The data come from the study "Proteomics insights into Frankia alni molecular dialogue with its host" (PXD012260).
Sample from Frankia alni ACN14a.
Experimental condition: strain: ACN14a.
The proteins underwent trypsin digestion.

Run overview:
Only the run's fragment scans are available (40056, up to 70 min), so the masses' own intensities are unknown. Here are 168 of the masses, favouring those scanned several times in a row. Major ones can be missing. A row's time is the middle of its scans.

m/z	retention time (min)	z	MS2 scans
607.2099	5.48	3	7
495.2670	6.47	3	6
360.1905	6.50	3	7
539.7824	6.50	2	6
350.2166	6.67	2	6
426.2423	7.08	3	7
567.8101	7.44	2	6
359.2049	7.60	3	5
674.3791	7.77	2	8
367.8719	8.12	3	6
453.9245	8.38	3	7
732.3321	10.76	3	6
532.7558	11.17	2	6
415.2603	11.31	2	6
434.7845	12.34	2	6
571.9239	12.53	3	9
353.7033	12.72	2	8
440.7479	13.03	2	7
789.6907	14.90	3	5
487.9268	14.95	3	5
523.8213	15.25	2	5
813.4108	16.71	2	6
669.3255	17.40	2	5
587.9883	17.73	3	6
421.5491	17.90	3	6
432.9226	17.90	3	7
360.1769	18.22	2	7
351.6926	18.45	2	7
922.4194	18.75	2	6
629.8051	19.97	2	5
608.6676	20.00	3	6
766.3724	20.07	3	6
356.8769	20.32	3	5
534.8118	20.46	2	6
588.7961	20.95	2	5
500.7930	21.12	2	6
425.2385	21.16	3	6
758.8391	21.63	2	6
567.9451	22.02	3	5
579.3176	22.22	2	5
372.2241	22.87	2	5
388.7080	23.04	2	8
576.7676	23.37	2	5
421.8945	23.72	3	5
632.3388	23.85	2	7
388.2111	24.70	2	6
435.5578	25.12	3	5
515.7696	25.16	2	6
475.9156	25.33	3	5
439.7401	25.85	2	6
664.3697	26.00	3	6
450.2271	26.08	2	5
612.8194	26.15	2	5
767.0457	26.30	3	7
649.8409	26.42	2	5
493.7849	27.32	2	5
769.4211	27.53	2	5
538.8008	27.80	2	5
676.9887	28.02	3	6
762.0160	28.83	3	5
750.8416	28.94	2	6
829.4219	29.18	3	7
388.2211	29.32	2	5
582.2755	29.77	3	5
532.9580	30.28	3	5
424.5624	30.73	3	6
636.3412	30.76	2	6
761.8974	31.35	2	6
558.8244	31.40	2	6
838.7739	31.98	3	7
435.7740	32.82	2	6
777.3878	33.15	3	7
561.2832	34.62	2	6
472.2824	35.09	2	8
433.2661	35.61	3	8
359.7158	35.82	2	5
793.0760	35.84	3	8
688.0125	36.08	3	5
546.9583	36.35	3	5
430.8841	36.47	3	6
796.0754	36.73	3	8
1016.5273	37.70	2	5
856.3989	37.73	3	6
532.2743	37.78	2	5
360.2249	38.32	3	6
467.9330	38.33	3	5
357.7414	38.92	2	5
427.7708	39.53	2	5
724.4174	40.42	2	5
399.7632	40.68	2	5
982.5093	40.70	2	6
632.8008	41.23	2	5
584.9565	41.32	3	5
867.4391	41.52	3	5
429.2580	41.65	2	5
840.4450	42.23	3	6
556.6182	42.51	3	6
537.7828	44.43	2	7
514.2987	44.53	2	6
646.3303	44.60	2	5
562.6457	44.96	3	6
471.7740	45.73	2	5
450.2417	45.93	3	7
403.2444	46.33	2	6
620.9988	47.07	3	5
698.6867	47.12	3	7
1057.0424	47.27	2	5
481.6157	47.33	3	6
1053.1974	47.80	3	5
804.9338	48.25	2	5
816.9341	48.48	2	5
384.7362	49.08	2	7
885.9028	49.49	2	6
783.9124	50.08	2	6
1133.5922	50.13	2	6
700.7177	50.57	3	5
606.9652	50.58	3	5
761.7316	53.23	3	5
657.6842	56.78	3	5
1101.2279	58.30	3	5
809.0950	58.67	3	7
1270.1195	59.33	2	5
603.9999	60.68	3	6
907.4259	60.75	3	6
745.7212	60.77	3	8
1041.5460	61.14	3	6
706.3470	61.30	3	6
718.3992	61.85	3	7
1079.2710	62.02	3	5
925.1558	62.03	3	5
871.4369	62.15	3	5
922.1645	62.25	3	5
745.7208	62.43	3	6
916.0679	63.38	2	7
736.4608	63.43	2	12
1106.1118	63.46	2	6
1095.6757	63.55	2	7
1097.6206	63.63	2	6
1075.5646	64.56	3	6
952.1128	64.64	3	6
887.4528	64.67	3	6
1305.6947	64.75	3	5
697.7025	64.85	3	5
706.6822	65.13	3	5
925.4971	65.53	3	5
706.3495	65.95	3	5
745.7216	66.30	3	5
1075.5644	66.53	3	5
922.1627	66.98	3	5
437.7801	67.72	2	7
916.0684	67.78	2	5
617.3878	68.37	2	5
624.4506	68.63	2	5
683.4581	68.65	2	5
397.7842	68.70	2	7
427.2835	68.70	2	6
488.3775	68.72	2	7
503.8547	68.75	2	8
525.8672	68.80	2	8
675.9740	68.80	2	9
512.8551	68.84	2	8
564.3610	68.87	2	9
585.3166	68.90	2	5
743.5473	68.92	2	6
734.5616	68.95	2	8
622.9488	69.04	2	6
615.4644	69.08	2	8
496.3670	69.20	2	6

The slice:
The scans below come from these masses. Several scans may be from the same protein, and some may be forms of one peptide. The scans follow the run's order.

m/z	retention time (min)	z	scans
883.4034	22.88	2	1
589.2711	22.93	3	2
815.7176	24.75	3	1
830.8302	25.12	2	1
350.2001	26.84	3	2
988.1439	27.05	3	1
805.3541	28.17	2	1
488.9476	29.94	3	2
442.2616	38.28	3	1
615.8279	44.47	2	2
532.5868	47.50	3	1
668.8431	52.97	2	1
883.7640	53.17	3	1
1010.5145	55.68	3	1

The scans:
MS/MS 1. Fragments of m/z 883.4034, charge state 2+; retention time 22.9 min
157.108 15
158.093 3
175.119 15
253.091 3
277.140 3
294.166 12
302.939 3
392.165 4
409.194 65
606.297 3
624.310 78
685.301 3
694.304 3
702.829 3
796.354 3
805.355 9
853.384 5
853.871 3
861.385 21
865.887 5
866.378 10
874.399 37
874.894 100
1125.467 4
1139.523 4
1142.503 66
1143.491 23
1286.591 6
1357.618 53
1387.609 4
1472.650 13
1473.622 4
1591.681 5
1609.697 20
Interpretation: RHDAFGAGGTGDTSGFGR
Conf.: confident, 99%
Source protein: NADH-quinone oxidoreductase subunit C (nuoC, Q0RRW6)
Interpreted peaks: {"157.108": "y1-H2O", "158.093": "y1-NH3", "175.119": "y1", "277.140": "b2-NH3", "294.166": "b2", "392.165": "b3-NH3", "409.194": "b3", "606.297": "y6-H2O", "624.310": "y6", "685.301": "b15-H2O^2+", "694.304": "b15^2+", "796.354": "y8", "805.355": "y17^2+", "874.399": "p-H2O^2+", "874.894": "p-NH3^2+", "1125.467": "b12-NH3", "1139.523": "y13", "1142.503": "b12", "1286.591": "y14", "1357.618": "y15", "1387.609": "b15", "1472.650": "y16", "1591.681": "b17", "1609.697": "y17"}

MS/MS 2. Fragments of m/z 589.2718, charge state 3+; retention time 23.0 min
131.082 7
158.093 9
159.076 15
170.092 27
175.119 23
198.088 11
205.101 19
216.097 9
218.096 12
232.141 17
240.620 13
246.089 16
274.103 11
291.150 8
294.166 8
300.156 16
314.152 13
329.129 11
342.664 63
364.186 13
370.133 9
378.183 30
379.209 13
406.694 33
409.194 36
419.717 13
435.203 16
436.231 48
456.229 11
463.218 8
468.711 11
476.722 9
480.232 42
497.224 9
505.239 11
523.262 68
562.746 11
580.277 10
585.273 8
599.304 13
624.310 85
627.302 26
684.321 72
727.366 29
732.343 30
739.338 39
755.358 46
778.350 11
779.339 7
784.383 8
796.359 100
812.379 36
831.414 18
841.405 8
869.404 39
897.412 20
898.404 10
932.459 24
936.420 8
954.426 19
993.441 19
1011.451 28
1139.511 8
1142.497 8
The same neutral mass as scan 1, in a different charge state and at about the same time. Recurring here: scan 1's b2, b3, b12, y1, y6, y8 and y13.
Interpretation: RHDAFGAGGTGDTSGFGR
Conf.: confident, 99%
Source protein: NADH-quinone oxidoreductase subunit C (nuoC, Q0RRW6)
Interpreted peaks: {"131.082": "int. GT-CO", "158.093": "y1-NH3", "159.076": "int. GT", "175.119": "y1", "198.088": "int. GGT-H2O", "205.101": "b3^2+", "216.097": "int. GGT", "232.141": "y2", "240.620": "b4^2+", "274.103": "int. TGD", "294.166": "b2", "314.152": "b5^2+", "342.664": "b6^2+", "378.183": "b7^2+", "379.209": "y3", "406.694": "b8^2+", "409.194": "b3", "435.203": "b9^2+", "436.231": "y4", "468.711": "y10-H2O^2+", "476.722": "b10-H2O^2+", "480.232": "b4", "497.224": "y11-H2O^2+", "505.239": "b11-H2O^2+", "523.262": "y5", "562.746": "b12-H2O^2+", "599.304": "a5", "624.310": "y6", "627.302": "b5", "684.321": "b6", "727.366": "a7", "739.338": "y7", "755.358": "b7", "778.350": "y8-H2O", "779.339": "y8-NH3", "784.383": "a8", "796.359": "y8", "812.379": "b8", "841.405": "a9", "869.404": "b9", "897.412": "y9", "936.420": "y10-H2O", "954.426": "y10", "993.441": "y11-H2O", "1011.451": "y11", "1139.511": "y13", "1142.497": "b12"}
Probably co-isolated: NMTVFEHSGR, charge 2, m/z 589.27; its peaks: b2 246.089, y4 456.229, y5 585.273, y6 732.343, y7 831.414, y8 932.459

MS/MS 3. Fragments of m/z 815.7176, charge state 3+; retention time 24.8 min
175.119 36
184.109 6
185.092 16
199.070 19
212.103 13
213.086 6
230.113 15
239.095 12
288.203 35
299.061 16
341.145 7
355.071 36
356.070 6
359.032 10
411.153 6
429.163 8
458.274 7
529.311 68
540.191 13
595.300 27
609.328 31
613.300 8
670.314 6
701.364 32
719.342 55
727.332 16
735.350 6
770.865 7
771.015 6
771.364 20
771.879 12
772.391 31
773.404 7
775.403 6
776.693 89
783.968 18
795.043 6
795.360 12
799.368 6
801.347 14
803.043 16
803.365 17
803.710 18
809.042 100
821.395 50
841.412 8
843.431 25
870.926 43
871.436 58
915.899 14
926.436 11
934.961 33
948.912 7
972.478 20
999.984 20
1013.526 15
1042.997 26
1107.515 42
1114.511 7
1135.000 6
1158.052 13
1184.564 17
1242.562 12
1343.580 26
Interpretation: QTESEQVTAREPDEAAGDAPVSR selected as M+2
Conf.: confident, 99%
Source protein: Nudix hydrolase domain-containing protein (FRAAL2015, Q0RP69)
Interpreted peaks: {"175.119": "y1", "212.103": "b2-H2O", "213.086": "b2-NH3", "230.113": "b2", "341.145": "b3-H2O", "429.163": "b4-NH3", "458.274": "y4", "529.311": "y5", "670.314": "b12-NH3^2+", "701.364": "y7", "727.332": "b13-H2O^2+", "735.350": "y14^2+", "770.865": "y15^2+", "771.364": "y15^2+ iso1", "772.391": "y8", "809.042": "p-H2O^3+", "821.395": "y16^2+", "843.431": "y9", "870.926": "y17^2+", "926.436": "y18-NH3^2+", "934.961": "y18^2+", "948.912": "b18-H2O^2+", "972.478": "y10", "1042.997": "y20^2+", "1107.515": "y21^2+", "1135.000": "b22^2+", "1158.052": "y22^2+", "1184.564": "y12", "1242.562": "b11-NH3"}

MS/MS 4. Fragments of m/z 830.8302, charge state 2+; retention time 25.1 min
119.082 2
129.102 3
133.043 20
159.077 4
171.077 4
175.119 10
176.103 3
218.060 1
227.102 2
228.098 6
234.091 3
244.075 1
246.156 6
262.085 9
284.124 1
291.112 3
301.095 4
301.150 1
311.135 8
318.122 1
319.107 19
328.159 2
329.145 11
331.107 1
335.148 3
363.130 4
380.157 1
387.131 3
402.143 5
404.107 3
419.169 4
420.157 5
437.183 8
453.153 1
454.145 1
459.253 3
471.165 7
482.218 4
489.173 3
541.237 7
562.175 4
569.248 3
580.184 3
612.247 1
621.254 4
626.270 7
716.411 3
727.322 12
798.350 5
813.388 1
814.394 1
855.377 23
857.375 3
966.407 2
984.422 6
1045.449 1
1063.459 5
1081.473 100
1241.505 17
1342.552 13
Interpretation: TGC[+57.0215]TC[+57.0215]PEGATGSFC[+57.0215]R
Conf.: confident, 99%
Source protein: SWIM-type domain-containing protein (FRAAL1118, Q0RRN5)
Interpreted peaks: {"133.043": "imm C(cam)", "159.077": "b2", "175.119": "y1", "218.060": "int. GC[+57.0215]", "227.102": "int. PE", "234.091": "int. C[+57.0215]T-CO", "244.075": "int. C[+57.0215]T-H2O", "262.085": "int. C[+57.0215]T", "284.124": "int. PEG", "291.112": "a3", "301.095": "b3-H2O", "318.122": "y2-NH3", "319.107": "b3", "335.148": "y2", "387.131": "int. C[+57.0215]PE", "402.143": "b4-H2O", "420.157": "b4", "482.218": "y3", "541.237": "y10^2+", "562.175": "b5-H2O", "569.248": "y4", "580.184": "b5", "612.247": "y11-H2O^2+", "621.254": "y11^2+", "626.270": "y5", "727.322": "y6", "798.350": "y7", "855.377": "y8", "966.407": "y9-H2O", "984.422": "y9", "1063.459": "y10-H2O", "1081.473": "y10", "1241.505": "y11", "1342.552": "y12"}

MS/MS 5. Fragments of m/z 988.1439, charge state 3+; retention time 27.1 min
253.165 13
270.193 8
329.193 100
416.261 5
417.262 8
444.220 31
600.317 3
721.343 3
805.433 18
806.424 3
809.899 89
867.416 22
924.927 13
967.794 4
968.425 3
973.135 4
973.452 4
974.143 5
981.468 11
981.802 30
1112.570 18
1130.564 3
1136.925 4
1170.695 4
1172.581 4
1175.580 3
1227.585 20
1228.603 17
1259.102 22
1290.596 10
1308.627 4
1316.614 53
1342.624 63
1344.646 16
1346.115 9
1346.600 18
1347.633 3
Interpretation: IRPTNASGTVDDDGPHEVRLEAADDGPR selected as M+2
Conf.: probable, 90%
Source protein: SWIM-type domain-containing protein (FRAAL1118, Q0RRN5)
Interpreted peaks: {"253.165": "b2-NH3", "270.193": "b2", "329.193": "y3", "444.220": "y4", "809.899": "y15^2+", "867.416": "y16^2+", "924.927": "y17^2+", "981.468": "p-H2O^3+", "981.802": "p-NH3^3+", "1112.570": "b11", "1227.585": "b12", "1259.102": "b24^2+", "1316.614": "b25^2+", "1342.624": "b13", "1346.115": "y26^2+"}

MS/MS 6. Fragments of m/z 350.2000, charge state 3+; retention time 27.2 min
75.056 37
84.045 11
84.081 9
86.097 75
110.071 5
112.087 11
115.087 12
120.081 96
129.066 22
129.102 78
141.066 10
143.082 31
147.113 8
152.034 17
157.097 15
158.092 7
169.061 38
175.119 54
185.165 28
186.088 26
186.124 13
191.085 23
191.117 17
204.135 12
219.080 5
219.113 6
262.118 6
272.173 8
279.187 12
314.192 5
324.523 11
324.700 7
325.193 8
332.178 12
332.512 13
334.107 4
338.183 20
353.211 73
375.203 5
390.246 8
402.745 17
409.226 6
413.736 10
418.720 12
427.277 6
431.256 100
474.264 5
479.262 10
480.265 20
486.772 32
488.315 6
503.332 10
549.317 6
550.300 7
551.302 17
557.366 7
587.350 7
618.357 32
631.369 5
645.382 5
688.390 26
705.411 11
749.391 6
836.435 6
Interpretation: LVSMDLSKR
Conf.: confident, 99%
Source protein: Nudix hydrolase domain-containing protein (FRAAL2015, Q0RP69)
Interpreted peaks: {"84.081": "imm K-NH3", "86.097": "imm L/I", "112.087": "imm R-NH3", "158.092": "y1-NH3", "175.119": "y1", "185.165": "a2", "375.203": "y6^2+", "390.246": "y3", "418.720": "y7^2+", "503.332": "y4", "618.357": "y5", "749.391": "y6", "836.435": "y7"}

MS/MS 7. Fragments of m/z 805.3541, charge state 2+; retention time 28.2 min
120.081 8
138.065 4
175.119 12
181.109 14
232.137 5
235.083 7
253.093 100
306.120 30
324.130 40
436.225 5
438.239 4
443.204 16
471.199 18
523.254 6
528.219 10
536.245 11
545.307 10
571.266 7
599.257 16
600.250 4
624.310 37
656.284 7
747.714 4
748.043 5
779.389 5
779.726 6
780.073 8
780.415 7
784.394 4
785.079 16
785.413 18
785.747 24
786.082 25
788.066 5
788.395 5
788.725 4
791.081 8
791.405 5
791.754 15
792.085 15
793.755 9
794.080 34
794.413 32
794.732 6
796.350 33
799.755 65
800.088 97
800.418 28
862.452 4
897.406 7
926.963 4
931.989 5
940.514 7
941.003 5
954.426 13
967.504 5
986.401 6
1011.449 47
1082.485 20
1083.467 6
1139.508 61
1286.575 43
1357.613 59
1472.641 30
Compared with scan 1, the neutral mass is about 156.10 Da lighter. Shared peaks include that scan's y1, y6, y13, y14, y15 and y16. Shifted by that mass: scan 1's b3 to 253.093 (b2 here), b12 to 986.401 (b11 here).
Interpretation: HDAFGAGGTGDTSGFGR
Conf.: confident, 99%
Source protein: NADH-quinone oxidoreductase subunit C (nuoC, Q0RRW6)
Interpreted peaks: {"120.081": "imm F", "175.119": "y1", "232.137": "y2", "235.083": "b2-H2O", "253.093": "b2", "306.120": "b3-H2O", "324.130": "b3", "436.225": "y4", "443.204": "a4", "471.199": "b4", "528.219": "b5", "571.266": "a6", "599.257": "b6", "624.310": "y6", "656.284": "b7", "897.406": "y9", "954.426": "y10", "986.401": "b11", "1011.449": "y11", "1082.485": "y12", "1139.508": "y13", "1286.575": "y14", "1357.613": "y15", "1472.641": "y16"}

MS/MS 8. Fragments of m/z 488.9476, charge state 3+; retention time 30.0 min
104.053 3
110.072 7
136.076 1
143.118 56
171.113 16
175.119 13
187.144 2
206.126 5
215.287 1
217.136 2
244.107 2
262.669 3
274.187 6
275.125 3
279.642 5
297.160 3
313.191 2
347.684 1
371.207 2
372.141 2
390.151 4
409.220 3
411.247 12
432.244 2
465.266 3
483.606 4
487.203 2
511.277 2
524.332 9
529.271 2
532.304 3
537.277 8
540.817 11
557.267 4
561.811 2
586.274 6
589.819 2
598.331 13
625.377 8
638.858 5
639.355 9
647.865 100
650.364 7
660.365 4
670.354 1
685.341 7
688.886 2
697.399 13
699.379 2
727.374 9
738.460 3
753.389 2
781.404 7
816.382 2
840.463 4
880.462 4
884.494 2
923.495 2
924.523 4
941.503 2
Interpretation: AVVDRGELTLHVR
Conf.: confident, 99%
Source protein: NADH-quinone oxidoreductase subunit C (nuoC, Q0RRW6)
Interpreted peaks: {"110.072": "imm H", "143.118": "a2", "171.113": "b2", "175.119": "y1", "206.126": "y3^2+", "262.669": "y4^2+", "274.187": "y2", "313.191": "y5^2+", "371.207": "int. VDR", "411.247": "y3", "432.244": "y11^3+", "465.266": "y12^3+", "524.332": "y4", "532.304": "y9-NH3^2+", "540.817": "y9^2+", "589.819": "y10-NH3^2+", "598.331": "b6", "625.377": "y5", "638.858": "y11-H2O^2+", "639.355": "y11-NH3^2+", "647.865": "y11^2+", "688.886": "y12-NH3^2+", "697.399": "y12^2+", "699.379": "a7", "727.374": "b7", "738.460": "y6", "840.463": "b8", "923.495": "b9-H2O", "924.523": "y8", "941.503": "b9"}
Probably co-isolated: HHDPVVMIQAYR, charge 3, m/z 489.25; its peaks: b2 275.125, b3 390.151, y3 409.220, b4 487.203, y4 537.277, b5 586.274, y5 650.364, b6 685.341, y6 781.404, b7 816.382

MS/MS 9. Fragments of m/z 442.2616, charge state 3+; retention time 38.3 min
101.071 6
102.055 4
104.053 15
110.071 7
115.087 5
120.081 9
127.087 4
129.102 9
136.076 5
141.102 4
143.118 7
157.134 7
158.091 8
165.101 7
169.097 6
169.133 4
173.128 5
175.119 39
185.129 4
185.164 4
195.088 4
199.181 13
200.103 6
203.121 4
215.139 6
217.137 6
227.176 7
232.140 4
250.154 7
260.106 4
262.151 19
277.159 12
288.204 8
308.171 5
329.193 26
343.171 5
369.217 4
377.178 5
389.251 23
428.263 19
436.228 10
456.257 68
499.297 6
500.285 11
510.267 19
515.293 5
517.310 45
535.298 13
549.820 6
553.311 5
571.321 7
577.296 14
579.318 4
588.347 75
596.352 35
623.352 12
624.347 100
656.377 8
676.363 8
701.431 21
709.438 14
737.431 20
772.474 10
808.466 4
Interpretation: REGLPALAQTLR
Conf.: confident, 99%
Source protein: NADH-quinone oxidoreductase subunit C (nuoC, Q0RRW6)
Interpreted peaks: {"101.071": "imm Q", "102.055": "imm E", "141.102": "int. PA-CO", "157.134": "int. AL-CO", "158.091": "y1-NH3", "169.097": "int. PA", "175.119": "y1", "185.129": "int. AL", "200.103": "int. AQ", "215.139": "int. TL", "250.154": "y4-H2O^2+", "277.159": "b5^2+", "288.204": "y2", "343.171": "b3", "369.217": "b7^2+", "389.251": "y3", "428.263": "a4", "456.257": "b4", "499.297": "y4-H2O", "500.285": "y4-NH3", "517.310": "y4", "535.298": "b5-H2O", "553.311": "b5", "571.321": "y5-NH3", "588.347": "y5", "596.352": "a6", "624.347": "b6", "701.431": "y6", "709.438": "a7", "737.431": "b7", "772.474": "y7", "808.466": "b8"}

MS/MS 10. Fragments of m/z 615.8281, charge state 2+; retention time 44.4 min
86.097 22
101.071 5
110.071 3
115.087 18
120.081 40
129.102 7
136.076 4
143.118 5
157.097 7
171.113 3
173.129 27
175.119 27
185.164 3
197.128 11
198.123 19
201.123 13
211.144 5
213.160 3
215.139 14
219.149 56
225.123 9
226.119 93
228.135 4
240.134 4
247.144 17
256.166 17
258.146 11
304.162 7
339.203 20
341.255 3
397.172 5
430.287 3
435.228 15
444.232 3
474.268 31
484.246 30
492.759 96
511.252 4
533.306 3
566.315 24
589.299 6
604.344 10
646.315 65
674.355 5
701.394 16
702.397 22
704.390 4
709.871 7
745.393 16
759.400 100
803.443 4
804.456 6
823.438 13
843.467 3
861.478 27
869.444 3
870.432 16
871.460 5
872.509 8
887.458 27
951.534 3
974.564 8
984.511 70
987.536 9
Interpretation: VFPQLGDAVER
Conf.: confident, 99%
Source protein: NADH-quinone oxidoreductase subunit C (nuoC, Q0RRW6)
Interpreted peaks: {"86.097": "imm L/I", "101.071": "imm Q", "120.081": "imm F", "143.118": "int. LG-CO", "171.113": "int. LG", "175.119": "y1", "198.123": "int. PQ-CO", "219.149": "a2", "226.119": "int. PQ", "247.144": "b2", "304.162": "y2", "339.203": "int. PQL", "435.228": "y8-H2O^2+", "444.232": "y8^2+", "474.268": "y4", "484.246": "y9-NH3^2+", "492.759": "y9^2+", "511.252": "int. PQLGD", "589.299": "y5", "646.315": "y6", "759.400": "y7", "869.444": "y8-H2O", "870.432": "y8-NH3", "887.458": "y8", "984.511": "y9"}

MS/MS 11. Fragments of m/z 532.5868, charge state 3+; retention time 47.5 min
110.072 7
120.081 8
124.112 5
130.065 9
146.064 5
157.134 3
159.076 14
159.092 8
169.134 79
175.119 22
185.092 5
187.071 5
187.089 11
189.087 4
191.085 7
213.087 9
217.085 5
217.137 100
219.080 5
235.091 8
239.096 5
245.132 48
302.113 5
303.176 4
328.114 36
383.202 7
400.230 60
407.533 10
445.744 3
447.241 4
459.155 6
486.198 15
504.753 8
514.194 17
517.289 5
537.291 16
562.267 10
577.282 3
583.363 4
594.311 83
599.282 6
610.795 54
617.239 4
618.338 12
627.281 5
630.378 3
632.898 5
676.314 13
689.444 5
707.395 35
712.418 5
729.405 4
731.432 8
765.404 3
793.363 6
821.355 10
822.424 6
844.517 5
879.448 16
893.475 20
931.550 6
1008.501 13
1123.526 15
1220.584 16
Interpretation: IMMPDDWIGHPQR
Conf.: confident, 99%
Source protein: NADH-quinone oxidoreductase subunit C (nuoC, Q0RRW6)
Interpreted peaks: {"110.072": "imm H", "159.092": "imm W", "175.119": "y1", "185.092": "int. PD-CO", "213.087": "int. PD", "217.137": "a2", "245.132": "b2", "302.113": "int. DW", "303.176": "y2", "328.114": "int. PDD", "383.202": "y3-NH3", "400.230": "y3", "407.533": "y10^3+", "447.241": "y7^2+", "459.155": "int. MPDD", "504.753": "y8^2+", "514.194": "int. PDDW", "537.291": "y4", "562.267": "y9^2+", "577.282": "y5-NH3", "594.311": "y5", "610.795": "y10^2+", "627.281": "int. PDDWI", "676.314": "y11^2+", "707.395": "y6", "893.475": "y7", "1008.501": "y8", "1123.526": "y9", "1220.584": "y10"}

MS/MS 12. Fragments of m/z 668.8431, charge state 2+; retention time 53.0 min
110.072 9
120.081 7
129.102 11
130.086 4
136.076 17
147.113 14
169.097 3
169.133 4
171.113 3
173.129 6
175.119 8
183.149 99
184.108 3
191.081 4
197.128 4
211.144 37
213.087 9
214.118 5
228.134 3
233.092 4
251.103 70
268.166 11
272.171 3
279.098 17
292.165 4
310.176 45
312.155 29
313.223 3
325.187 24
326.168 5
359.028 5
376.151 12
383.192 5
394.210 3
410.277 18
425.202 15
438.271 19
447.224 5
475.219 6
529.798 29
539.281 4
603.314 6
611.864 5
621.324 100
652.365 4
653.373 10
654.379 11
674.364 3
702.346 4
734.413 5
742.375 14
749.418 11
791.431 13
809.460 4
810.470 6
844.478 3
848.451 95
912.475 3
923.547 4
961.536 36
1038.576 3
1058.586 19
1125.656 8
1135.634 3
Interpretation: DYPLGGIPVDYK
Conf.: confident, 99%
Source protein: NADH-quinone oxidoreductase subunit C (nuoC, Q0RRW6)
Interpreted peaks: {"129.102": "y1-H2O", "130.086": "y1-NH3", "136.076": "imm Y", "147.113": "y1", "169.133": "int. PV-CO", "171.113": "int. LG", "183.149": "int. PL-CO", "197.128": "int. PV", "211.144": "int. PL", "228.134": "int. LGG", "251.103": "a2", "268.166": "int. PLG", "279.098": "b2", "292.165": "y2-H2O", "310.176": "y2", "312.155": "int. PVD", "325.187": "int. PLGG", "376.151": "b3", "425.202": "y3", "438.271": "int. PLGGI", "475.219": "int. PVDY", "529.798": "y10^2+", "603.314": "y5-H2O", "621.324": "y5", "734.413": "y6", "791.431": "y7", "848.451": "y8", "912.475": "b9", "961.536": "y9", "1058.586": "y10"}

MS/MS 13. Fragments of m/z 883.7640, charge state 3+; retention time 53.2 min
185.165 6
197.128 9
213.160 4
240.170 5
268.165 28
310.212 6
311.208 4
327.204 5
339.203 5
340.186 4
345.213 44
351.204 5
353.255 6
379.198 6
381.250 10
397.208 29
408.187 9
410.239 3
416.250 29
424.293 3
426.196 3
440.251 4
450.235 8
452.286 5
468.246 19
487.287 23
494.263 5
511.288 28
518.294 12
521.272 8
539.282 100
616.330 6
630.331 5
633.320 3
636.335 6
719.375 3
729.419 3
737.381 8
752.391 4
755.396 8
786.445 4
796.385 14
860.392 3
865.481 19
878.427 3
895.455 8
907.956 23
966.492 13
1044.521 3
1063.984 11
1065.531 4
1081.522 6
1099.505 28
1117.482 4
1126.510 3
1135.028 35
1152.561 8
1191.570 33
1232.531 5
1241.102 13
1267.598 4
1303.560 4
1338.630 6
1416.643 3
Interpretation: APVLAASERPFGDADADAVYDTLER
Conf.: confident, 99%
Source protein: NADH-quinone oxidoreductase subunit C (nuoC, Q0RRW6)
Interpreted peaks: {"240.170": "a3", "268.165": "b3", "310.212": "int. PVL", "353.255": "a4", "381.250": "b4", "424.293": "a5", "452.286": "b5", "518.294": "y4", "633.320": "y5", "796.385": "y6", "878.427": "y7-NH3", "895.455": "y7", "966.492": "y8", "1063.984": "y19^2+", "1081.522": "y9", "1099.505": "y20^2+", "1126.510": "y21-NH3^2+", "1135.028": "y21^2+", "1152.561": "y10", "1191.570": "y22^2+", "1241.102": "y23^2+", "1267.598": "y11", "1338.630": "y12"}

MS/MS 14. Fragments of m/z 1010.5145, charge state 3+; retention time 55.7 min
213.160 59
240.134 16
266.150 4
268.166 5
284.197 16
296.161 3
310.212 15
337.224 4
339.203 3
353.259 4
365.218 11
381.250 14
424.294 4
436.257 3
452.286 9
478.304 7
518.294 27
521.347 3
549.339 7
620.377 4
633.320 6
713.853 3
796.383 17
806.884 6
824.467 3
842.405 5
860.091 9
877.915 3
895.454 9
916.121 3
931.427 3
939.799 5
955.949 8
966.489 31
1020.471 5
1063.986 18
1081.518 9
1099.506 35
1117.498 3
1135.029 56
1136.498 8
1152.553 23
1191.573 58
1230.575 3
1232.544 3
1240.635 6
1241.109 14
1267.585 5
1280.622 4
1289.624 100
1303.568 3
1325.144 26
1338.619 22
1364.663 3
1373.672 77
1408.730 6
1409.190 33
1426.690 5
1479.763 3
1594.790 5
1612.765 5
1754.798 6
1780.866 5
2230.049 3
Relative to scan 13, this peptide measures about 380.25 Da heavier. The peaks in common include that scan's y10, y11, y12, y19^2+, y20^2+, y21^2+, y22^2+ and y23^2+.
Interpretation: LVAPAPVLAASERPFGDADADAVYDTLER
Conf.: confident, 99%
Source protein: NADH-quinone oxidoreductase subunit C (nuoC, Q0RRW6)
Interpreted peaks: {"213.160": "b2", "240.134": "int. APA", "266.150": "int. PAP", "268.166": "int. VAP", "284.197": "b3", "310.212": "int. PVL", "339.203": "int. VAPA", "365.218": "int. PAPV", "381.250": "b4", "424.294": "a5", "452.286": "b5", "478.304": "int. PAPVL", "518.294": "y4", "521.347": "a6", "549.339": "b6", "633.320": "y5", "796.383": "y6", "895.454": "y7", "916.121": "y26^3+", "939.799": "y27^3+", "955.949": "y17^2+", "966.489": "y8", "1020.471": "y18^2+", "1063.986": "y19^2+", "1081.518": "y9", "1099.506": "y20^2+", "1135.029": "y21^2+", "1152.553": "y10", "1191.573": "y22^2+", "1241.109": "y23^2+", "1267.585": "y11", "1280.622": "y24-H2O^2+", "1289.624": "y24^2+", "1325.144": "y25^2+", "1338.619": "y12", "1364.663": "y26-H2O^2+", "1373.672": "y26^2+", "1409.190": "y27^2+", "1754.798": "y16"}

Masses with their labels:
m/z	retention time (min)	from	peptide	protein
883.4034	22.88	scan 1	RHDAFGAGGTGDTSGFGR	nuoC
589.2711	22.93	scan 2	RHDAFGAGGTGDTSGFGR	nuoC
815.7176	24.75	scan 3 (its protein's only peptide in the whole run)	QTESEQVTAREPDEAAGDAPVSR selected as M+2	Nudix hydrolase domain-containing protein (Q0RP69) (rests on one peptide)
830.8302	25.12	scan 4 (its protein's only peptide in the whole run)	TGC[+57.0215]TC[+57.0215]PEGATGSFC[+57.0215]R	SWIM-type domain-containing protein (Q0RRN5) (rests on one peptide)
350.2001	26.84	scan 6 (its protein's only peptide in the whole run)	LVSMDLSKR	Nudix hydrolase domain-containing protein (Q0RP69) (rests on one peptide)
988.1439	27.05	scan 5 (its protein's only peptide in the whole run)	IRPTNASGTVDDDGPHEVRLEAADDGPR selected as M+2	SWIM-type domain-containing protein (Q0RRN5) (rests on one peptide)
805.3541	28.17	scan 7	HDAFGAGGTGDTSGFGR	nuoC
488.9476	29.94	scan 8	AVVDRGELTLHVR	nuoC
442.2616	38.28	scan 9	REGLPALAQTLR	nuoC
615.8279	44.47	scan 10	VFPQLGDAVER	nuoC
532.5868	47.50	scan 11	IMMPDDWIGHPQR	nuoC
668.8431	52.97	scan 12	DYPLGGIPVDYK	nuoC
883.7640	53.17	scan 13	APVLAASERPFGDADADAVYDTLER	nuoC
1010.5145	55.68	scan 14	LVAPAPVLAASERPFGDADADAVYDTLER	nuoC

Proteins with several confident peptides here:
- Scans 1, 2, 7, 8, 9, 10, 11, 12, 13 and 14: 9 peptides of NADH-quinone oxidoreductase subunit C (nuoC, Q0RRW6). These scans cover residues 40-122, 211-223 and 225-236 of its 250 residues.
- Scans 3 and 6: 2 peptides of Nudix hydrolase domain-containing protein (FRAAL2015, Q0RP69). These scans cover residues 88-96 and 315-337 of its 413 residues.
- Scans 4 and 5: 2 peptides of SWIM-type domain-containing protein (FRAAL1118, Q0RRN5). These scans cover residues 14-56 of its 151 residues.